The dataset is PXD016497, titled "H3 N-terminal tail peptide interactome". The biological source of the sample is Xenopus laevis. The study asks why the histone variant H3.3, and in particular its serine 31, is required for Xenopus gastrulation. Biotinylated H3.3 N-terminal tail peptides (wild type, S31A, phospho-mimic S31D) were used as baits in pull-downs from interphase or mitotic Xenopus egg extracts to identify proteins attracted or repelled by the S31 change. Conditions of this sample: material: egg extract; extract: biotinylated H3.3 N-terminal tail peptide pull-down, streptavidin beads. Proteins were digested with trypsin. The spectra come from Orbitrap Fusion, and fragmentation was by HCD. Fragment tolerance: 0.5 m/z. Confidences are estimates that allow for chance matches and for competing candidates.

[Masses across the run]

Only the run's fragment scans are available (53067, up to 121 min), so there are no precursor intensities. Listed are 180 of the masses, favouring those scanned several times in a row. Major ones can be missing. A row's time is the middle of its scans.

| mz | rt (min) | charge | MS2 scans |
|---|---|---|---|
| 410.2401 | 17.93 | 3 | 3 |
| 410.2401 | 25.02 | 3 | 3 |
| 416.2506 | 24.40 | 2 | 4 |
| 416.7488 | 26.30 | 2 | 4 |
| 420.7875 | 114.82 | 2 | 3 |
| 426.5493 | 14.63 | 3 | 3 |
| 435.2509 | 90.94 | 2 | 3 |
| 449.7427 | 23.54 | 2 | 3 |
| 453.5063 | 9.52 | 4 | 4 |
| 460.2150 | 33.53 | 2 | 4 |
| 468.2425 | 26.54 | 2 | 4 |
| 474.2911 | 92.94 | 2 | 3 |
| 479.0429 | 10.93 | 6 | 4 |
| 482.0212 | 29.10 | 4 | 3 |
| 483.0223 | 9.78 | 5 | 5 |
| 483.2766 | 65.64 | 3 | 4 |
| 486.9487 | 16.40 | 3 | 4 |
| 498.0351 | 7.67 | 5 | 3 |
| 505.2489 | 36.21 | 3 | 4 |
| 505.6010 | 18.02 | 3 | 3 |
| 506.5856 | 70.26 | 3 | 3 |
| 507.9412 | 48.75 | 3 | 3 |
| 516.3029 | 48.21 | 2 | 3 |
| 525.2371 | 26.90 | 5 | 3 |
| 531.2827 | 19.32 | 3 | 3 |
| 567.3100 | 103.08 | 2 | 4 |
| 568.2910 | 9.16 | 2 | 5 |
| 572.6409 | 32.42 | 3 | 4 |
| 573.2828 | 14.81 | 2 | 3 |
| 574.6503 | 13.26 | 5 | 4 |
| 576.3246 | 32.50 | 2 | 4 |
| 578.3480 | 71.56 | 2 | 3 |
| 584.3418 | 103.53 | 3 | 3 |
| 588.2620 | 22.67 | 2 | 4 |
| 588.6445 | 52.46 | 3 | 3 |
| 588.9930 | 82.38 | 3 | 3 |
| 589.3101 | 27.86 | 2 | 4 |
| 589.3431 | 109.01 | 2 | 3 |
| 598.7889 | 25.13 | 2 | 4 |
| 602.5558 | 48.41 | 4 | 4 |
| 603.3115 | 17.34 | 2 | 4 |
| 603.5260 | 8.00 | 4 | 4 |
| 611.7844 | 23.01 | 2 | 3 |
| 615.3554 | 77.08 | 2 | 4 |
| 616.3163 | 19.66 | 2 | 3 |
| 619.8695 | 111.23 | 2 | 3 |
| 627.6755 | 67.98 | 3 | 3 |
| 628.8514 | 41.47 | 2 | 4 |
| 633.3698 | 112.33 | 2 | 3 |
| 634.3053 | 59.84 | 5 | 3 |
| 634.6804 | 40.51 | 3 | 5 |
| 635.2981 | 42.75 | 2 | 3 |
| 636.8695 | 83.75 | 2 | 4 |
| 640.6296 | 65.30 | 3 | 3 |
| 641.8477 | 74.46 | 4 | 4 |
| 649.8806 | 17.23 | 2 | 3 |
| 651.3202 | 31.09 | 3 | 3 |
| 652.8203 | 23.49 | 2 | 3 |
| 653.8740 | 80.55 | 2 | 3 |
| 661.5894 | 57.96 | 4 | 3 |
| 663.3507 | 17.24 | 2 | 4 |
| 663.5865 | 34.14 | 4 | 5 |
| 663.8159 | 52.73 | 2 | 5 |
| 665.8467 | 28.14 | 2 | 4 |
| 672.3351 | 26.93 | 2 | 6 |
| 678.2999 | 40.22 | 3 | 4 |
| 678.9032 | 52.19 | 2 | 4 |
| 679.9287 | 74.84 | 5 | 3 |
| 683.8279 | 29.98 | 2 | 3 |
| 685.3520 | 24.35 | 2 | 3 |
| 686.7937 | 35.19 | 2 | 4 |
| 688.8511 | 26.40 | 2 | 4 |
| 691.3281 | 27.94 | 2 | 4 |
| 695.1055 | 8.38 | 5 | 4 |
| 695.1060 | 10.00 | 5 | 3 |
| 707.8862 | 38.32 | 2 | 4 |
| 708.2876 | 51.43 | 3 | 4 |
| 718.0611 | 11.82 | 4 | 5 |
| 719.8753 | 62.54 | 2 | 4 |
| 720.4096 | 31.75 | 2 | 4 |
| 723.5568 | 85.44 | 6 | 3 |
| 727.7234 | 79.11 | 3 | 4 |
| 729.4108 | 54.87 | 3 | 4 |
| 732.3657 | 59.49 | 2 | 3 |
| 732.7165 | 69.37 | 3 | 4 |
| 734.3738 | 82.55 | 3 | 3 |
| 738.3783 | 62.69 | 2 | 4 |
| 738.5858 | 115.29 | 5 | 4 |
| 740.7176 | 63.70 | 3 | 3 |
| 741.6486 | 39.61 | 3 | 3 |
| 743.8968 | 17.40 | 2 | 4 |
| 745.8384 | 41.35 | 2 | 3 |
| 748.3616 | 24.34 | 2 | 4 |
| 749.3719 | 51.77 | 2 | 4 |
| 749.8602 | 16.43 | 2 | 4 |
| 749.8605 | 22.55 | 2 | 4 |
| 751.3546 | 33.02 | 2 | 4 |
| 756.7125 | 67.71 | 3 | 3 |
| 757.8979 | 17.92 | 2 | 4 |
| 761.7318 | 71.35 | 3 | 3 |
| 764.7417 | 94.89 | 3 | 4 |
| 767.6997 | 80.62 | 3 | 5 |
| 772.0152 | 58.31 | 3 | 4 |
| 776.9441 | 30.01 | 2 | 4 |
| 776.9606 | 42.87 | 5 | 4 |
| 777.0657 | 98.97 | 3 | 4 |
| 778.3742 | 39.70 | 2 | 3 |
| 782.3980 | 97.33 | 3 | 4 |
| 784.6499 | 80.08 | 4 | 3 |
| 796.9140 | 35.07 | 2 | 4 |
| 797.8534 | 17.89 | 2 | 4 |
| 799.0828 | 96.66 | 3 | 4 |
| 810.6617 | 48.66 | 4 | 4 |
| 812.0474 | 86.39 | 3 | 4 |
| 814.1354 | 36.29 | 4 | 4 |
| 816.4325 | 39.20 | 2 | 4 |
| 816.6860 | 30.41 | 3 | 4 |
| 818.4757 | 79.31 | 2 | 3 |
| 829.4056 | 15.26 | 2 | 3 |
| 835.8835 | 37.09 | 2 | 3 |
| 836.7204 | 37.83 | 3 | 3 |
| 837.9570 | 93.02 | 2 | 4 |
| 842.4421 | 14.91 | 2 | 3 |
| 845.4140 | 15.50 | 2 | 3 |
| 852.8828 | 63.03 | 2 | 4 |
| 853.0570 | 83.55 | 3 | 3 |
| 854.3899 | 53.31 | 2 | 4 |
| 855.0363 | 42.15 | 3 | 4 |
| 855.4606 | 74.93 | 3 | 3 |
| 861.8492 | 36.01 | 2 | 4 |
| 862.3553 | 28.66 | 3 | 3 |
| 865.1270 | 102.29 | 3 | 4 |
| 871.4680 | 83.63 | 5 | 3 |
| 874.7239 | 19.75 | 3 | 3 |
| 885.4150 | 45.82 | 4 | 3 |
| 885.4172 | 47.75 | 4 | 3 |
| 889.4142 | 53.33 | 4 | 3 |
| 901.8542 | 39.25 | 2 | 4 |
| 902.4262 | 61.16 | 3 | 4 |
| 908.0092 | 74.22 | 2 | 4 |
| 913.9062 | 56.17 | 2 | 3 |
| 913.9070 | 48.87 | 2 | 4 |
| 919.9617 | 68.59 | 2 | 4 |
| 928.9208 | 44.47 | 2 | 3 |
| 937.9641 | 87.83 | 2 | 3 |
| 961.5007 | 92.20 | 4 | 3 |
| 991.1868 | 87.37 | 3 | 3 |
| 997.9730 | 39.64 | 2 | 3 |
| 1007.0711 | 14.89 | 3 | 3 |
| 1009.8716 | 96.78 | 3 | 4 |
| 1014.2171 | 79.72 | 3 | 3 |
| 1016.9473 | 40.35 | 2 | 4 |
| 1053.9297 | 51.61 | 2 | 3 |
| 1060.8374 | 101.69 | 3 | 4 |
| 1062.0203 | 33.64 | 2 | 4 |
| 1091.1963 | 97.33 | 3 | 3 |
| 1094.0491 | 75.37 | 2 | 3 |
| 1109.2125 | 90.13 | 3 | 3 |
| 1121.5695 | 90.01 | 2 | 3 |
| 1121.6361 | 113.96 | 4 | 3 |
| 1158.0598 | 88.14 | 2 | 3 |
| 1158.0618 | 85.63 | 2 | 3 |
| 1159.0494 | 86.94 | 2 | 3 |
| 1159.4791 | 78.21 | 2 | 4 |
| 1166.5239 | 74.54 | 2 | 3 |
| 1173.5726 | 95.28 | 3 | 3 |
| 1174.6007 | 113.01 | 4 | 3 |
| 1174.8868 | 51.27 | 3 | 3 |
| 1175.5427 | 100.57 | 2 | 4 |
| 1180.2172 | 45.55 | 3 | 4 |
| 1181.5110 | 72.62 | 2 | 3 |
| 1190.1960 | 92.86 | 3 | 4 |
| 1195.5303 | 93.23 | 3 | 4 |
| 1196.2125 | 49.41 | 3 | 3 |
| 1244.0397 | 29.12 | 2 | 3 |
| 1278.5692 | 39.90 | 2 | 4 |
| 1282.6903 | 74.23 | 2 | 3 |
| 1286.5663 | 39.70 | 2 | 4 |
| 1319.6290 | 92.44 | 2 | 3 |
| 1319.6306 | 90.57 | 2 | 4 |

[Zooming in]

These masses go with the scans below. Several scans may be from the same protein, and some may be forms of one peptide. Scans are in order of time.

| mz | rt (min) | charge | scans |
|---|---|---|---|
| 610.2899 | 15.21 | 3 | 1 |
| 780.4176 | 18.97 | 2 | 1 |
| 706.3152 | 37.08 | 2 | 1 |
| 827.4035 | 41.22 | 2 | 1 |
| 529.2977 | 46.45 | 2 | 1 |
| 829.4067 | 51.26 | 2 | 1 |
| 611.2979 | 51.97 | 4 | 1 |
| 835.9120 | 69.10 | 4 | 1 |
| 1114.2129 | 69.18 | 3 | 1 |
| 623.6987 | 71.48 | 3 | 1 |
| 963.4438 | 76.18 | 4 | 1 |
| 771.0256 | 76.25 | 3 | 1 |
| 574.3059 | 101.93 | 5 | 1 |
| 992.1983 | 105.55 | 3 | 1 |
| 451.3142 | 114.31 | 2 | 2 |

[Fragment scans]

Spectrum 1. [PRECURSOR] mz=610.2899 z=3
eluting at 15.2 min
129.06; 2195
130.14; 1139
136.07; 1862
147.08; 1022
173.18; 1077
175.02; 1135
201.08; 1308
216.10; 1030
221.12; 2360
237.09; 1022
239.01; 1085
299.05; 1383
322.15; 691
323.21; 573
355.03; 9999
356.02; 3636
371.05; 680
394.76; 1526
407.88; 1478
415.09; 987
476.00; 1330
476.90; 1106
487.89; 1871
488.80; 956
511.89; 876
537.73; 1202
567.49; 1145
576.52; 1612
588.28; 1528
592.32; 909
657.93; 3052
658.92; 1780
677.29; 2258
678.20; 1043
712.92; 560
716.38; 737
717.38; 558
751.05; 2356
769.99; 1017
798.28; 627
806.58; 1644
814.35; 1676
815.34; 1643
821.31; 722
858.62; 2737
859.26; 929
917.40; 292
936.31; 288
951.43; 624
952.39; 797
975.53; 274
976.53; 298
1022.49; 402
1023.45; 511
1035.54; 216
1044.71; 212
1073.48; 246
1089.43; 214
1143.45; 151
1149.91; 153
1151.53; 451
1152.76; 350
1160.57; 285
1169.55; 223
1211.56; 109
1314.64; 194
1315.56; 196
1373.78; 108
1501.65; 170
Match: LSQWYEAHHAGLNM(ox)R
Match probability: 0.75
Could also be: LSQWYEAHHGSLNMR (0.20)
More than one peptide fits the precursor and some of the fragments.
From: Glucose-6-phosphate isomerase (gpi.S, Q6GP33), if the peptide is right
Assigned peaks under the best match: {"175.02": "y1", "322.15": "y2", "677.29": "y6", "814.35": "y7", "407.88": "y7^2", "951.43": "y8", "476.00": "y8^2", "1022.49": "y9", "511.89": "y9^2", "1151.53": "y10", "576.52": "y10^2", "1314.64": "y11", "657.93": "y11^2", "751.05": "y12^2", "858.62": "y14^2", "201.08": "b2", "588.28": "y5-18", "173.18": "a2", "136.07": "imm(Y)", "1315.56": "y11+i"}

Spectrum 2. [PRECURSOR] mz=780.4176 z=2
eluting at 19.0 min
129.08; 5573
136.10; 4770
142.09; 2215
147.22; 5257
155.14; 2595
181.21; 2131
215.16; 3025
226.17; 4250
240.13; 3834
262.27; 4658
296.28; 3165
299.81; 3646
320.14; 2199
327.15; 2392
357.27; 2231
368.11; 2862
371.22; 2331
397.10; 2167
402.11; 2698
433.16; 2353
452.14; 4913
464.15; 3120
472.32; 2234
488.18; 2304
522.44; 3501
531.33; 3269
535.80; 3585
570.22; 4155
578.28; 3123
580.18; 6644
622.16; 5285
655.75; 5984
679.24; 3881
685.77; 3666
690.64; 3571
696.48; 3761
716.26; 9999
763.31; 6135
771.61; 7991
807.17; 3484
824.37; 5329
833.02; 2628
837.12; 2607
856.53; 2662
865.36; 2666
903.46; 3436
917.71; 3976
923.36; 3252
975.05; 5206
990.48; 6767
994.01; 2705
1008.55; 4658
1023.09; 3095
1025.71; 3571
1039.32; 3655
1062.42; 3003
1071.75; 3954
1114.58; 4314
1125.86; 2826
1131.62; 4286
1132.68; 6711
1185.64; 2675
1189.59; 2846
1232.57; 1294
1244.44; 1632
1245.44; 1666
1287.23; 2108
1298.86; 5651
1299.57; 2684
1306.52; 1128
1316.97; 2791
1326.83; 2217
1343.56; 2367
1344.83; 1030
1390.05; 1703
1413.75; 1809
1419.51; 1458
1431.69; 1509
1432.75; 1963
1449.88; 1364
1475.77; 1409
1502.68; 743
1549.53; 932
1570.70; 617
Match: KELQASGLTGEALDK
Match probability: 0.99
Could also be: none
From: Glucose-6-phosphate isomerase (gpi.S, Q6GP33)
Assigned peaks: {"147.22": "y1", "262.27": "y2", "903.46": "y9", "990.48": "y10", "531.33": "y11^2", "1189.59": "y12", "1431.69": "y14", "371.22": "b3", "570.22": "b5", "1114.58": "b11", "1185.64": "b12", "1298.86": "b13", "1413.75": "b14", "129.08": "y1-18", "357.27": "y3-18", "240.13": "b2-18", "771.61": "precursor-18^2"}

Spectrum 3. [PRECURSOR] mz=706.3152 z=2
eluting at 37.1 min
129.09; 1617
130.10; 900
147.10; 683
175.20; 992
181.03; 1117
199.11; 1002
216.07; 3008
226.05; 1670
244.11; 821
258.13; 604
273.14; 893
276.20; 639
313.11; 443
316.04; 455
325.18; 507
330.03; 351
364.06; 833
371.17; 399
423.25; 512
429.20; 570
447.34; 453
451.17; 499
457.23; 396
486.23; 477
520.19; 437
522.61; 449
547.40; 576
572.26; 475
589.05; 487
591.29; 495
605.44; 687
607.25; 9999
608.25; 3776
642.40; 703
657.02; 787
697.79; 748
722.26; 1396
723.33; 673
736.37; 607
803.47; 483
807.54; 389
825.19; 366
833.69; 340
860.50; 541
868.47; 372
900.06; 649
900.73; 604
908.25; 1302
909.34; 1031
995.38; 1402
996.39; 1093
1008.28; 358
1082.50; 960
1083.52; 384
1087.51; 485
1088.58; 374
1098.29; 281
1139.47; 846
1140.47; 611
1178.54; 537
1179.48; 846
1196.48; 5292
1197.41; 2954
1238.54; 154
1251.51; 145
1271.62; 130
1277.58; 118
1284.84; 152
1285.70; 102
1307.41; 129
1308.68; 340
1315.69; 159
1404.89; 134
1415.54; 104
Match: SQGGSSWDPSFTR
Match probability: 0.99
Could also be: none
From: DBIRD complex subunit ZNF326 (znf326, A2RV70)
Assigned peaks: {"175.20": "y1", "276.20": "y2", "423.25": "y3", "607.25": "y5", "722.26": "y6", "908.25": "y7", "995.38": "y8", "1082.50": "y9", "1139.47": "y10", "1196.48": "y11", "216.07": "b2", "273.14": "b3", "330.03": "b4", "258.13": "y2-18", "1178.54": "y11-18", "1179.48": "y11-17", "199.11": "b2-17", "313.11": "b4-17", "486.23": "b6-18", "608.25": "y5+i", "723.33": "y6+i", "996.39": "y8+i", "1083.52": "y9+i", "1140.47": "y10+i", "1197.41": "y11+i"}

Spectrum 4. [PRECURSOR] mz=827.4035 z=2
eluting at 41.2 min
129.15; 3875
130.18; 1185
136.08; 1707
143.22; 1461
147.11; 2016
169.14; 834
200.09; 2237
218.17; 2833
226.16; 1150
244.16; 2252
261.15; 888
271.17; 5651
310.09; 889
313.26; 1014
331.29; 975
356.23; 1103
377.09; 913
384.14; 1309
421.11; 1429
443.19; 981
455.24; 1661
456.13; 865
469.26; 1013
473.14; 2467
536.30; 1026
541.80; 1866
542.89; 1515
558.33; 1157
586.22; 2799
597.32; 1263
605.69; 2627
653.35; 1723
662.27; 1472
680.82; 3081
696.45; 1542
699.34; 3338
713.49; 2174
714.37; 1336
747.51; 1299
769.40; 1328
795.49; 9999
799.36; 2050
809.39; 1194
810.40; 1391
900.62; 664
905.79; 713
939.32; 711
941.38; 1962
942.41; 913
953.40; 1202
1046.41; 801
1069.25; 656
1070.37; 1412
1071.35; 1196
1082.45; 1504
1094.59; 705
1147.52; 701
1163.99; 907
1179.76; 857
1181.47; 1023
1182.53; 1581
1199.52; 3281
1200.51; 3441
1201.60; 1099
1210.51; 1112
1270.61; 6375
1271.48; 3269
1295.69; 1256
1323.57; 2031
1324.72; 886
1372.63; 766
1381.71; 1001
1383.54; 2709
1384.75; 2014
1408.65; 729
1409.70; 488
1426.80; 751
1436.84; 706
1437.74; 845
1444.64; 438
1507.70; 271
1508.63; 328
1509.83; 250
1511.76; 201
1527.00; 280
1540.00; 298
Match: AAQIAEEIESSSQYK
Match probability: 0.99
Could also be: none
From: Ataxin 2 L homeolog isoform X1 (atxn2.L, A0A8J0ULM0)
Assigned peaks: {"147.11": "y1", "310.09": "y2", "699.34": "y6", "941.38": "y8", "1070.37": "y9", "1199.52": "y10", "1270.61": "y11", "1383.54": "y12", "1511.76": "y13", "143.22": "b2", "271.17": "b3", "384.14": "b4", "455.24": "b5", "713.49": "b7", "1507.70": "b14", "129.15": "y1-18", "810.40": "y7-18", "1182.53": "y10-17", "809.39": "b8-17", "356.23": "a4", "136.08": "imm(Y)", "942.41": "y8+i", "1071.35": "y9+i", "1271.48": "y11+i"}

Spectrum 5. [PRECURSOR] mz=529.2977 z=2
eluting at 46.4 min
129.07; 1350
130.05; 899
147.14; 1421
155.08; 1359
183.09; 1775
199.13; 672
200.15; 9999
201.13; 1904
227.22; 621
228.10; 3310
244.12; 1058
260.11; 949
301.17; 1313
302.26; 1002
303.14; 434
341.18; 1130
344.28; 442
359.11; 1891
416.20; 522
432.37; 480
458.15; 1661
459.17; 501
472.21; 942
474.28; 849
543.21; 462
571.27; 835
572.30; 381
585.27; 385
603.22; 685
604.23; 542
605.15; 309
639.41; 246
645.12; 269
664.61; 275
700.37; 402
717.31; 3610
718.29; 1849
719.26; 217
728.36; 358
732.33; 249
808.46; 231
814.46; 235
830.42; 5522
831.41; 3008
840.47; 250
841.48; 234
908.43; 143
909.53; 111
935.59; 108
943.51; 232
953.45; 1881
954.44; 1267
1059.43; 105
Match: NLINEDVLK
Match probability: 0.99
Could also be: none
From: Glucose-6-phosphate isomerase (gpi.S, Q6GP33)
Assigned peaks: {"147.14": "y1", "260.11": "y2", "474.28": "y4", "603.22": "y5", "717.31": "y6", "830.42": "y7", "943.51": "y8", "472.21": "y8^2", "228.10": "b2", "341.18": "b3", "129.07": "y1-18", "585.27": "y5-18", "700.37": "y6-17", "200.15": "a2", "359.11": "y3 or y6^2", "718.29": "y6+i", "831.41": "y7+i"}

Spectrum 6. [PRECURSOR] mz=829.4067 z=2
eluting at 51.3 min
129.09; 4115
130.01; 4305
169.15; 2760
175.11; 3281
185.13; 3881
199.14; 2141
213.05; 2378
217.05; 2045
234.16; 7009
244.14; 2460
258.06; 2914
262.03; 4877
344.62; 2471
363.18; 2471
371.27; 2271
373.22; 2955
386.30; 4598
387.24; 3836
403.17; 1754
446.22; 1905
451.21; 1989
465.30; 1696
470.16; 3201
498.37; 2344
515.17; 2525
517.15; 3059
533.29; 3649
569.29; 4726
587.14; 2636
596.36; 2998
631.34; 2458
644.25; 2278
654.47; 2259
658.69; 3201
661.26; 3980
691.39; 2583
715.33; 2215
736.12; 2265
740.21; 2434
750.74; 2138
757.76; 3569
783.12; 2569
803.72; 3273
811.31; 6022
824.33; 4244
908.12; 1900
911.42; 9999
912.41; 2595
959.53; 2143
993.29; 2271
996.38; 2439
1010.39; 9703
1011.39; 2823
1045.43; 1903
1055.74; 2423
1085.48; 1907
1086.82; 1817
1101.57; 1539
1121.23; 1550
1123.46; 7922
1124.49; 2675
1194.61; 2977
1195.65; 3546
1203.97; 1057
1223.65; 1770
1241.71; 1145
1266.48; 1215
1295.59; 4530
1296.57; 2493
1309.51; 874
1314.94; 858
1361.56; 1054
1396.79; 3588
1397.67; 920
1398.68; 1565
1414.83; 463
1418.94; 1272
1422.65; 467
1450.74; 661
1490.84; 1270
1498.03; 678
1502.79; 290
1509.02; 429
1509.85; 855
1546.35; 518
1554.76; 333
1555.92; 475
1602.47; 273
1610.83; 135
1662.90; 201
Match: NFTTALVSYQEQEK
Match probability: 0.99
Could also be: none
From: Uncharacterized protein LOC108719050 isoform X1 (LOC108719050, A0A8J0VJH8)
Assigned peaks: {"533.29": "y4", "661.26": "y5", "824.33": "y6", "911.42": "y7", "1010.39": "y8", "1123.46": "y9", "1194.61": "y10", "1295.59": "y11", "1396.79": "y12", "262.03": "b2", "363.18": "b3", "129.09": "y1-18", "130.01": "y1-17", "258.06": "y2-18", "515.17": "y4-18", "644.25": "y5-17", "244.14": "b2-18", "446.22": "b4-18", "517.15": "b5-18", "631.34": "b6-17", "234.16": "a2", "912.41": "y7+i", "1011.39": "y8+i", "1124.49": "y9+i", "1296.57": "y11+i", "1397.67": "y12+i"}

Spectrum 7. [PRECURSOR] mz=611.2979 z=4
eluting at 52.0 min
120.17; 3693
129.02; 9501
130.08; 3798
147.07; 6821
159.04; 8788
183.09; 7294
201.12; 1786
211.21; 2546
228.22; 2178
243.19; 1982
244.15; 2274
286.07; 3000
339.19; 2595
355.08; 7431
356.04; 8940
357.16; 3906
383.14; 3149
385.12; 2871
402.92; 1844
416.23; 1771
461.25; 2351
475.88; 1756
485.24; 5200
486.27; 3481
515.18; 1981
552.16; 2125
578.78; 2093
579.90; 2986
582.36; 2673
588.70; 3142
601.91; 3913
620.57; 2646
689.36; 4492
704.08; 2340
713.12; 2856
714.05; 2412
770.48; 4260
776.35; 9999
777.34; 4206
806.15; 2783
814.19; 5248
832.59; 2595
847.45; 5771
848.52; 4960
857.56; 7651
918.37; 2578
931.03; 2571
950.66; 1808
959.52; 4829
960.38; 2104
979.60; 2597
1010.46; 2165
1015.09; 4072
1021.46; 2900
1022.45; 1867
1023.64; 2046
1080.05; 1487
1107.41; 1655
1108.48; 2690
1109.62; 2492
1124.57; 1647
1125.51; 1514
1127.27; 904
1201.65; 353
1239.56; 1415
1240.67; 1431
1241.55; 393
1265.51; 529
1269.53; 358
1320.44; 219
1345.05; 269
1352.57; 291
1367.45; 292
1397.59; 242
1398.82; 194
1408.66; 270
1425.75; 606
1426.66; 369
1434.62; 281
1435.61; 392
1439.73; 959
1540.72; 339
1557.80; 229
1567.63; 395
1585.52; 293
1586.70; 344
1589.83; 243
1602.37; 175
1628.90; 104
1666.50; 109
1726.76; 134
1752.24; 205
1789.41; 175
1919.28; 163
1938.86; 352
Match: VSPIQGFSSNWDYEKNEWKK
Match probability: 0.99
Could also be: none
From: Cytochrome c oxidase subunit 4 (XELAEV_18046381mg, A0A974H0J7)
Assigned peaks: {"147.07": "y1", "461.25": "y3", "832.59": "y6", "1124.57": "y8", "1239.56": "y9", "620.57": "y9^2", "1425.75": "y10", "713.12": "y10^2", "770.48": "y11^2", "814.19": "y12^2", "857.56": "y13^2", "931.03": "y14^2", "959.52": "y15^2", "1023.64": "y16^2", "1080.05": "y17^2", "582.36": "b6", "806.15": "b14^2", "129.02": "y1-18", "1107.41": "y8-17", "1408.66": "y10-17", "950.66": "y15-18^2", "918.37": "b16-17^2 or b16-18^2", "120.17": "imm(F)", "159.04": "imm(W)", "1426.66": "y10+i"}

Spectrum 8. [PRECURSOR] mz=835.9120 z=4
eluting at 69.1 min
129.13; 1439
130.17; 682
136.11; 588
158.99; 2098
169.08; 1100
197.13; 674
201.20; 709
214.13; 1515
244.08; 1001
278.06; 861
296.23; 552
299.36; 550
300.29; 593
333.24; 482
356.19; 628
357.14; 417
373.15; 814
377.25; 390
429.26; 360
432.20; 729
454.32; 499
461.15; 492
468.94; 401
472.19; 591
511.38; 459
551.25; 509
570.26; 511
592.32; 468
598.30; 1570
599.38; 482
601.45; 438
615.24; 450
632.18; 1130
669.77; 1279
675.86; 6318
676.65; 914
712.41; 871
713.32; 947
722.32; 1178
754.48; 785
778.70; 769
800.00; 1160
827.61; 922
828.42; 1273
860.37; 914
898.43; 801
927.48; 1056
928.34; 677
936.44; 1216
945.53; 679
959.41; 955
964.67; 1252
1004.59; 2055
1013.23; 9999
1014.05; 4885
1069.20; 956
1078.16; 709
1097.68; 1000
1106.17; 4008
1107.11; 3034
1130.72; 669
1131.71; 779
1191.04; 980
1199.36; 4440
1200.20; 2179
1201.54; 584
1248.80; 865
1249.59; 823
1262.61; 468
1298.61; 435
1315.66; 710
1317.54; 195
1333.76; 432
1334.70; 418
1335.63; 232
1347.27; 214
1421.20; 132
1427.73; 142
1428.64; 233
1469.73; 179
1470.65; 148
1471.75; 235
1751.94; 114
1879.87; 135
Match: VNYNTGPVVWGEPGTNGQHAFYQLIHQGTR
Match probability: 0.99
Could also be: none
From: Glucose-6-phosphate isomerase (gpi.S, Q6GP33)
Assigned peaks: {"333.24": "y3", "461.15": "y4", "598.30": "y5", "356.19": "y6^2", "1262.61": "y10", "1333.76": "y11", "964.67": "y17^2", "1013.23": "y18^2", "675.86": "y18^3", "1106.17": "y20^2", "1199.36": "y21^2", "1248.80": "y22^2", "898.43": "y24^3", "214.13": "b2", "377.25": "b3", "592.32": "b5", "1130.72": "b10", "1004.59": "b19^2", "197.13": "b2-17", "632.18": "b6-17 or y10^2", "800.00": "y21^3 or y13^2", "828.42": "b8-17 or y14^2", "1097.68": "y9-18 or y20-17^2", "136.11": "imm(Y)", "158.99": "imm(W)", "599.38": "y5+i", "1334.70": "y11+i"}

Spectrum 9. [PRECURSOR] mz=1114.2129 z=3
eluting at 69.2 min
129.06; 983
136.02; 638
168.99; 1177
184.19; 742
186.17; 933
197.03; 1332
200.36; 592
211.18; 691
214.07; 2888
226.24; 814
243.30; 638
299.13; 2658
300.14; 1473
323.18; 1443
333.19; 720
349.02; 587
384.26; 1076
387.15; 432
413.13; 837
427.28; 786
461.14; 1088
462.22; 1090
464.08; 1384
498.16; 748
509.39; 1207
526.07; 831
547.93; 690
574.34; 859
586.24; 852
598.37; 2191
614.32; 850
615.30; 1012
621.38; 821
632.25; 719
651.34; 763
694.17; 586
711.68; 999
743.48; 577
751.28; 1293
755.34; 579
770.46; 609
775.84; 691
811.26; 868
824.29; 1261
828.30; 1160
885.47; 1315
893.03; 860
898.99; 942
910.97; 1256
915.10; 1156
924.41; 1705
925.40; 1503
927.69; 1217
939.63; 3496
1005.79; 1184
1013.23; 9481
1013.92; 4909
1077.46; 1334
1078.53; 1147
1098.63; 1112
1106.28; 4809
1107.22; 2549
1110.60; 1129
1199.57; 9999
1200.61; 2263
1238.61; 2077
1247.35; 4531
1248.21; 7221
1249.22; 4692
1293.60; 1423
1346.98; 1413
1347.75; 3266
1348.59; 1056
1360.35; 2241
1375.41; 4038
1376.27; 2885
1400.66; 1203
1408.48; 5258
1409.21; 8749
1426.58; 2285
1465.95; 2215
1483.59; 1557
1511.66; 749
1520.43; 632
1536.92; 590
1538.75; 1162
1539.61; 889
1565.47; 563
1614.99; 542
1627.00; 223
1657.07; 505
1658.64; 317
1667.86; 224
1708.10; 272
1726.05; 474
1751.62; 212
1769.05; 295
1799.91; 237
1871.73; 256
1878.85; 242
Same neutral mass as scan 8, in a different charge state and at about the same time. Shared peaks include scan 8's b2, y3, y4, y5, y18^2, y20^2 and y21^2.
Match: VNYNTGPVVWGEPGTNGQHAFYQLIHQGTR
Match probability: 0.99
Could also be: none
From: Glucose-6-phosphate isomerase (gpi.S, Q6GP33)
Assigned peaks: {"333.19": "y3", "461.14": "y4", "598.37": "y5", "824.29": "y7", "885.47": "y15^2", "1013.23": "y18^2", "1077.46": "y19^2", "1106.28": "y20^2", "1199.57": "y21^2", "1248.21": "y22^2", "1346.98": "y24^2", "1375.41": "y25^2", "214.07": "b2", "1098.63": "y9-17", "197.03": "b2-17", "574.34": "b5-18", "1667.86": "b16-18", "186.17": "a2", "621.38": "a6", "828.30": "b8-17 or y14^2", "136.02": "imm(Y)"}

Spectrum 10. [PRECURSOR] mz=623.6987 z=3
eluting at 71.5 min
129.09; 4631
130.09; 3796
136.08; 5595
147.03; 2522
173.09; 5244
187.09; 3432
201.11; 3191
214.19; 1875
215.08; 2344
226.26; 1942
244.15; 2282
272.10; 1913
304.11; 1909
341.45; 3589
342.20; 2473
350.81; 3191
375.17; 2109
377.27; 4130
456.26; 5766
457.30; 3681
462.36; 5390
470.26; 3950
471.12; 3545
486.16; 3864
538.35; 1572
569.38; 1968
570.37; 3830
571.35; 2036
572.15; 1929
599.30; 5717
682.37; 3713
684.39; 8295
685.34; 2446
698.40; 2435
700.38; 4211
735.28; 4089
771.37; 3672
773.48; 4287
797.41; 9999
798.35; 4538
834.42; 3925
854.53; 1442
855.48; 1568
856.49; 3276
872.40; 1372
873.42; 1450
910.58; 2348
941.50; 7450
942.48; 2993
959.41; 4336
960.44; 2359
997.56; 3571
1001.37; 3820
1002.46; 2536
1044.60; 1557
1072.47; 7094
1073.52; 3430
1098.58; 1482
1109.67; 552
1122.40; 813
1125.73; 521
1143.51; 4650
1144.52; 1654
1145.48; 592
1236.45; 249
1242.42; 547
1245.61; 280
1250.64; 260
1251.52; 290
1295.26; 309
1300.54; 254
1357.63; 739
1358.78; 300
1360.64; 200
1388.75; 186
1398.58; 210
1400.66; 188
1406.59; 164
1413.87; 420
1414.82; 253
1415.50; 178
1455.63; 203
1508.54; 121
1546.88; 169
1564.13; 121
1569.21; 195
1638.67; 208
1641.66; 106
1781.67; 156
Match: RESILTATSILNNPLVK
Match probability: 0.99
Could also be: none
From: DBIRD complex subunit ZNF326 (znf326, A2RV70)
Assigned peaks: {"147.03": "y1", "456.26": "y4", "570.37": "y5", "684.39": "y6", "797.41": "y7", "910.58": "y8", "997.56": "y9", "1098.58": "y10", "187.09": "b3^2", "486.16": "b4", "599.30": "b5", "700.38": "b6", "350.81": "b6^2", "771.37": "b7", "872.40": "b8", "959.41": "b9", "1072.47": "b10", "1413.87": "b13", "342.20": "y3-17", "682.37": "b6-18", "941.50": "b9-18", "698.40": "b13-18^2", "129.09": "a1 or y1-18", "685.34": "y6+i", "798.35": "y7+i", "942.48": "b9-18+i", "960.44": "b9+i", "1073.52": "b10+i", "1414.82": "b13+i"}

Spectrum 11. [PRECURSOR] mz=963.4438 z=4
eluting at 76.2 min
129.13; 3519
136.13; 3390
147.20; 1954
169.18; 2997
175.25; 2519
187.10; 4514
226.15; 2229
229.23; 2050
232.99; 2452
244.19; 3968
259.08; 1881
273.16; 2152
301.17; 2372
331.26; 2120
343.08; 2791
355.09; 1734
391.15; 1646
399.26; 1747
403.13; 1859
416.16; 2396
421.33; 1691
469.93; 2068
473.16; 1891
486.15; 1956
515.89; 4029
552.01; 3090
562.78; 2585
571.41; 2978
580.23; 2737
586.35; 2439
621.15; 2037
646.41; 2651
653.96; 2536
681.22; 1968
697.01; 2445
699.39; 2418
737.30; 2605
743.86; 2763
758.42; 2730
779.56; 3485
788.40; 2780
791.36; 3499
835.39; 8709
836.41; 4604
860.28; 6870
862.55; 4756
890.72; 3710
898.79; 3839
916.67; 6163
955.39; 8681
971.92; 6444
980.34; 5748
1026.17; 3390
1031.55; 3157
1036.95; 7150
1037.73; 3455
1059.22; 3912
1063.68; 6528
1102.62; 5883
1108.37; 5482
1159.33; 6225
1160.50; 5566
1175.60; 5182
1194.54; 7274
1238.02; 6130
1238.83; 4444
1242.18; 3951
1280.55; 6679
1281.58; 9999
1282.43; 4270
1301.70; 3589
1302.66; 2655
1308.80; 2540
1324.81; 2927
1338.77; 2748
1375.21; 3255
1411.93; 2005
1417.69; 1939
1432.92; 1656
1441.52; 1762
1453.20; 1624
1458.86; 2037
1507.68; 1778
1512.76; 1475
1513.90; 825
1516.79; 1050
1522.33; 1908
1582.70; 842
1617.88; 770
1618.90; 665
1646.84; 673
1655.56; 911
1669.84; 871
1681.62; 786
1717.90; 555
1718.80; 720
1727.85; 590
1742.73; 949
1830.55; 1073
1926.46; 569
Match: HYGDGQSNDGAGMSSGEELQLTTTITHIDGPTELYR
Match probability: 0.98
Could also be: none
From: Protein wntless homolog B (wls-b, Q5FWK6)
Assigned peaks: {"175.25": "y1", "226.15": "y3^2", "681.22": "y5", "835.39": "y7", "1063.68": "y9", "1301.70": "y11", "758.42": "y13^2", "1717.90": "y15", "980.34": "y17^2", "1036.95": "y18^2", "1194.54": "y21^2", "1238.02": "y22^2", "1281.58": "y23^2", "1375.21": "y25^2", "301.17": "b2", "473.16": "b4", "1031.55": "b10", "1102.62": "b11", "552.01": "b11^2", "890.72": "b18^2", "273.16": "a2", "580.23": "y4 or b12^2", "136.13": "imm(Y)", "836.41": "y7+i", "1302.66": "y11+i", "1718.80": "y15+i"}

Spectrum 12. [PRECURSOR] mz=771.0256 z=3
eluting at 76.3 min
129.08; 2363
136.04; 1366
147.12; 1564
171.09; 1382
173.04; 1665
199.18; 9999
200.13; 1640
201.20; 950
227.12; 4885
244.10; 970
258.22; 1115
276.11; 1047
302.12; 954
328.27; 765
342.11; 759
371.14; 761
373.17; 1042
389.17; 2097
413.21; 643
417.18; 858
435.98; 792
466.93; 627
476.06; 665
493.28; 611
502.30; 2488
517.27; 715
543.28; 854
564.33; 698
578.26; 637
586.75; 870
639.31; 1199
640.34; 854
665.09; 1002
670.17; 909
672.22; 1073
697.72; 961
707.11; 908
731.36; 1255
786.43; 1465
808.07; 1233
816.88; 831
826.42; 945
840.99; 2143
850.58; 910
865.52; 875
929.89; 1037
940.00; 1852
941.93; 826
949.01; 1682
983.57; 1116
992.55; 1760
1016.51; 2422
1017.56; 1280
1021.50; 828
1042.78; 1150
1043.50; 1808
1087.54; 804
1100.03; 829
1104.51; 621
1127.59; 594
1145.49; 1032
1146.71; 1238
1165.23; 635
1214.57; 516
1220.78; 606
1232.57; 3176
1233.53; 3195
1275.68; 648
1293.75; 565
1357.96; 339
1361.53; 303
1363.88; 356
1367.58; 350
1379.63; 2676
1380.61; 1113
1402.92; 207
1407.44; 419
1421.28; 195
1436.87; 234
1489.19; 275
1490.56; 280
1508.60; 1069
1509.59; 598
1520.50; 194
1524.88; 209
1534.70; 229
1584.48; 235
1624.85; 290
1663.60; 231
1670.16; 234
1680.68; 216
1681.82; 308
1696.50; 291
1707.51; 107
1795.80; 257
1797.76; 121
Match: LLTSTDGDEFSEDDFHLLEK
Match probability: 0.99
Could also be: none
From: UDP-glucose ceramide glucosyltransferase-like 1 (uggt2.L, A0A1L8HH73)
Assigned peaks: {"147.12": "y1", "276.11": "y2", "389.17": "y3", "502.30": "y4", "639.31": "y5", "786.43": "y6", "1016.51": "y8", "1145.49": "y9", "1232.57": "y10", "1379.63": "y11", "1508.60": "y12", "1680.68": "y14", "840.99": "y14^2", "1795.80": "y15", "949.01": "y16^2", "992.55": "y17^2", "1042.78": "y18^2", "227.12": "b2", "328.27": "b3", "129.08": "y1-18", "258.22": "y2-18", "371.14": "y3-18", "1127.59": "y9-18", "1214.57": "y10-18", "1361.53": "y11-18", "940.00": "y16-18^2", "983.57": "y17-18^2", "199.18": "a2", "1017.56": "y8+i", "1380.61": "y11+i", "1509.59": "y12+i"}

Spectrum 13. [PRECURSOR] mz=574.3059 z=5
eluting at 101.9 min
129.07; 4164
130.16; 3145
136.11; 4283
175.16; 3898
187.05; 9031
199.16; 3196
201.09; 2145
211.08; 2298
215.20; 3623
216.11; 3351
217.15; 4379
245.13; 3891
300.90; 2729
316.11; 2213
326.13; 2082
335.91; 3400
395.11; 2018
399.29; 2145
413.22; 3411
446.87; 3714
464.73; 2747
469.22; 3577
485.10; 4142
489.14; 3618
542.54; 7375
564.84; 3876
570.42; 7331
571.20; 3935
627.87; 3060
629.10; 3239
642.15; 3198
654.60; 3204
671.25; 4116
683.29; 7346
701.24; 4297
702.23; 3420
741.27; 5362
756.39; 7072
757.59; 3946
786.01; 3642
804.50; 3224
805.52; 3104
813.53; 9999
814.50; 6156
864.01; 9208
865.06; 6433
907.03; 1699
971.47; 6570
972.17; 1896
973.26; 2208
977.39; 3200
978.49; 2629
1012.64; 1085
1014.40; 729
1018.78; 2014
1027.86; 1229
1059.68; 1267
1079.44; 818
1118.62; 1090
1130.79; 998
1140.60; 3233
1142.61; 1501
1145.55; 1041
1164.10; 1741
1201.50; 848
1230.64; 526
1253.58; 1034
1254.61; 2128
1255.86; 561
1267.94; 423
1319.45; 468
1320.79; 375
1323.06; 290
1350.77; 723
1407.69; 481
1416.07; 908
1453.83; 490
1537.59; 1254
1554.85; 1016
Match: MLLTEILLDVTNEEIYHVAKETHR
Match probability: 0.99
Could also be: none
From: PNN-interacting serine/arginine-rich protein S homeolog isoform X1 (pnisr.S, A0A1L8G322)
Assigned peaks: {"175.16": "y1", "413.22": "y3", "335.91": "y5^2", "741.27": "y6", "977.39": "y8", "1140.60": "y9", "1253.58": "y10", "756.39": "y12^2", "813.53": "y13^2", "864.01": "y14^2", "971.47": "y16^2", "1027.86": "y17^2", "1255.86": "y21^2", "245.13": "b2", "701.24": "b6", "1014.40": "b17^2", "1164.10": "b20^2", "395.11": "y3-18", "1018.78": "y17-18^2", "217.15": "a2", "136.11": "imm(Y)"}

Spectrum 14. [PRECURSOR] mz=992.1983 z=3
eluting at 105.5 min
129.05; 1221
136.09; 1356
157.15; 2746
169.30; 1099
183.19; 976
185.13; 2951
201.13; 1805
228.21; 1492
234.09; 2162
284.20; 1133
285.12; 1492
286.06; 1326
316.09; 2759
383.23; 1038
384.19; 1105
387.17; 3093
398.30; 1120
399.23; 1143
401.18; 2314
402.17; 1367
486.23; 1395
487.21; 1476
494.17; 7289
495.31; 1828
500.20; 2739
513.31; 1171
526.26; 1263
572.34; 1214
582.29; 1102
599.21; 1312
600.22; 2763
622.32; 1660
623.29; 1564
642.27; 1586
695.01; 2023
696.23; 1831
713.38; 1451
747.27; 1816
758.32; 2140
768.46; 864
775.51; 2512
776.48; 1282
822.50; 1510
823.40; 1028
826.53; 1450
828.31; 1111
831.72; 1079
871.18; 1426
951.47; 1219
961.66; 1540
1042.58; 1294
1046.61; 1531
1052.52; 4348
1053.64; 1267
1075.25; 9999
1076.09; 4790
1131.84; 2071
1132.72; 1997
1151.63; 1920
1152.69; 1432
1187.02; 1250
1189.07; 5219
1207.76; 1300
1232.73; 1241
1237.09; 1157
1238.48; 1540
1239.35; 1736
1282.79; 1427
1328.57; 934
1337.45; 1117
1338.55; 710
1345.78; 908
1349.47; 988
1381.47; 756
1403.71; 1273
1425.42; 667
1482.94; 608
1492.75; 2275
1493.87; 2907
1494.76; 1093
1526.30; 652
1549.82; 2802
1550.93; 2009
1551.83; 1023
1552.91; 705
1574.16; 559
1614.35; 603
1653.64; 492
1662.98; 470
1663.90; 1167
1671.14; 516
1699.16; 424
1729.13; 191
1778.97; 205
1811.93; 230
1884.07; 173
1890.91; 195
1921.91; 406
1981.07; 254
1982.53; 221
Match: AITDVVNIGIGGSDLGPLMVTESLKPYSK
Match probability: 0.99
Could also be: none
From: Glucose-6-phosphate isomerase (gpi.S, Q6GP33)
Assigned peaks: {"234.09": "y2", "494.17": "y4", "622.32": "y5", "822.50": "y7", "951.47": "y8", "1052.52": "y9", "1151.63": "y10", "1492.75": "y13", "1549.82": "y14", "775.51": "y14^2", "1662.98": "y15", "1921.91": "y18", "961.66": "y18^2", "1046.61": "y20^2", "1075.25": "y21^2", "1131.84": "y22^2", "1189.07": "y23^2", "1238.48": "y24^2", "185.13": "b2", "401.18": "b4", "500.20": "b5", "599.21": "b6", "713.38": "b7", "826.53": "b8", "1482.94": "b16", "129.05": "y1-18", "383.23": "b4-18", "157.15": "a2", "136.09": "imm(Y)", "495.31": "y4+i", "823.40": "y7+i", "1152.69": "y10+i", "1550.93": "y14+i"}

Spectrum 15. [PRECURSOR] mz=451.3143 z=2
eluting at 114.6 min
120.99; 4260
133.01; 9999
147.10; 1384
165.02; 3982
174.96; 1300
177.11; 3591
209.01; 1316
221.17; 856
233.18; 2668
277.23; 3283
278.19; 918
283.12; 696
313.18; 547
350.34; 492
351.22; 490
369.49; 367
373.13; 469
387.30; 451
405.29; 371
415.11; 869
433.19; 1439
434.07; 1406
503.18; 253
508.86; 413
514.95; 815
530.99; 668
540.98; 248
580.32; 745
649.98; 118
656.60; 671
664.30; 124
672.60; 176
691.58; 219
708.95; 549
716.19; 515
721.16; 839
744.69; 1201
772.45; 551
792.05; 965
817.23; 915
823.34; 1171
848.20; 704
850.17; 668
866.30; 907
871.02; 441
Match: no peptide assigned

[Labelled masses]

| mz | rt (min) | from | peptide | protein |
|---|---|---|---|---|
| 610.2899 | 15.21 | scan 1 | LSQWYEAHHAGLNM(ox)R (uncertain) | gpi.S, if the peptide is right |
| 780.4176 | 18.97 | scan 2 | KELQASGLTGEALDK | gpi.S |
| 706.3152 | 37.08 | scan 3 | SQGGSSWDPSFTR | znf326 |
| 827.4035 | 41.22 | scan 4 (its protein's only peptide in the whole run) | AAQIAEEIESSSQYK | atxn2.L (rests on one peptide) |
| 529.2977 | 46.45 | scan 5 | NLINEDVLK | gpi.S |
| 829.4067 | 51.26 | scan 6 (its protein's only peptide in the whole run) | NFTTALVSYQEQEK | Uncharacterized protein LOC108719050 isoform X1 (A0A8J0VJH8) (rests on one peptide) |
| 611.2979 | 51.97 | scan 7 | VSPIQGFSSNWDYEKNEWKK | Cytochrome c oxidase subunit 4 (A0A974H0J7) |
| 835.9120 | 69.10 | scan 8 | VNYNTGPVVWGEPGTNGQHAFYQLIHQGTR | gpi.S |
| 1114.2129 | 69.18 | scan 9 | VNYNTGPVVWGEPGTNGQHAFYQLIHQGTR | gpi.S |
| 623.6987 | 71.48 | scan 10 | RESILTATSILNNPLVK | znf326 |
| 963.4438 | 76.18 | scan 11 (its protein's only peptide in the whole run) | HYGDGQSNDGAGMSSGEELQLTTTITHIDGPTELYR | wls-b (rests on one peptide) |
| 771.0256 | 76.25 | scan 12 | LLTSTDGDEFSEDDFHLLEK | uggt2.L |
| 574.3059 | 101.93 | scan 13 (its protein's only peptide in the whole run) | MLLTEILLDVTNEEIYHVAKETHR | pnisr.S (rests on one peptide) |
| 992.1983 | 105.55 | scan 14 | AITDVVNIGIGGSDLGPLMVTESLKPYSK | gpi.S |
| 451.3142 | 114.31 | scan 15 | unknown | - |

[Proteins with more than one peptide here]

- Scans 2, 5, 8, 9 and 14: 4 peptides of Glucose-6-phosphate isomerase (gpi.S, Q6GP33). These scans cover residues 57-65, 147-175, 370-399 and 446-460 of its 553 residues. Scan 1 may belong here too.
- Scans 3 and 10: 2 peptides of DBIRD complex subunit ZNF326 (znf326, A2RV70). These scans cover residues 89-101 and 401-417 of its 494 residues.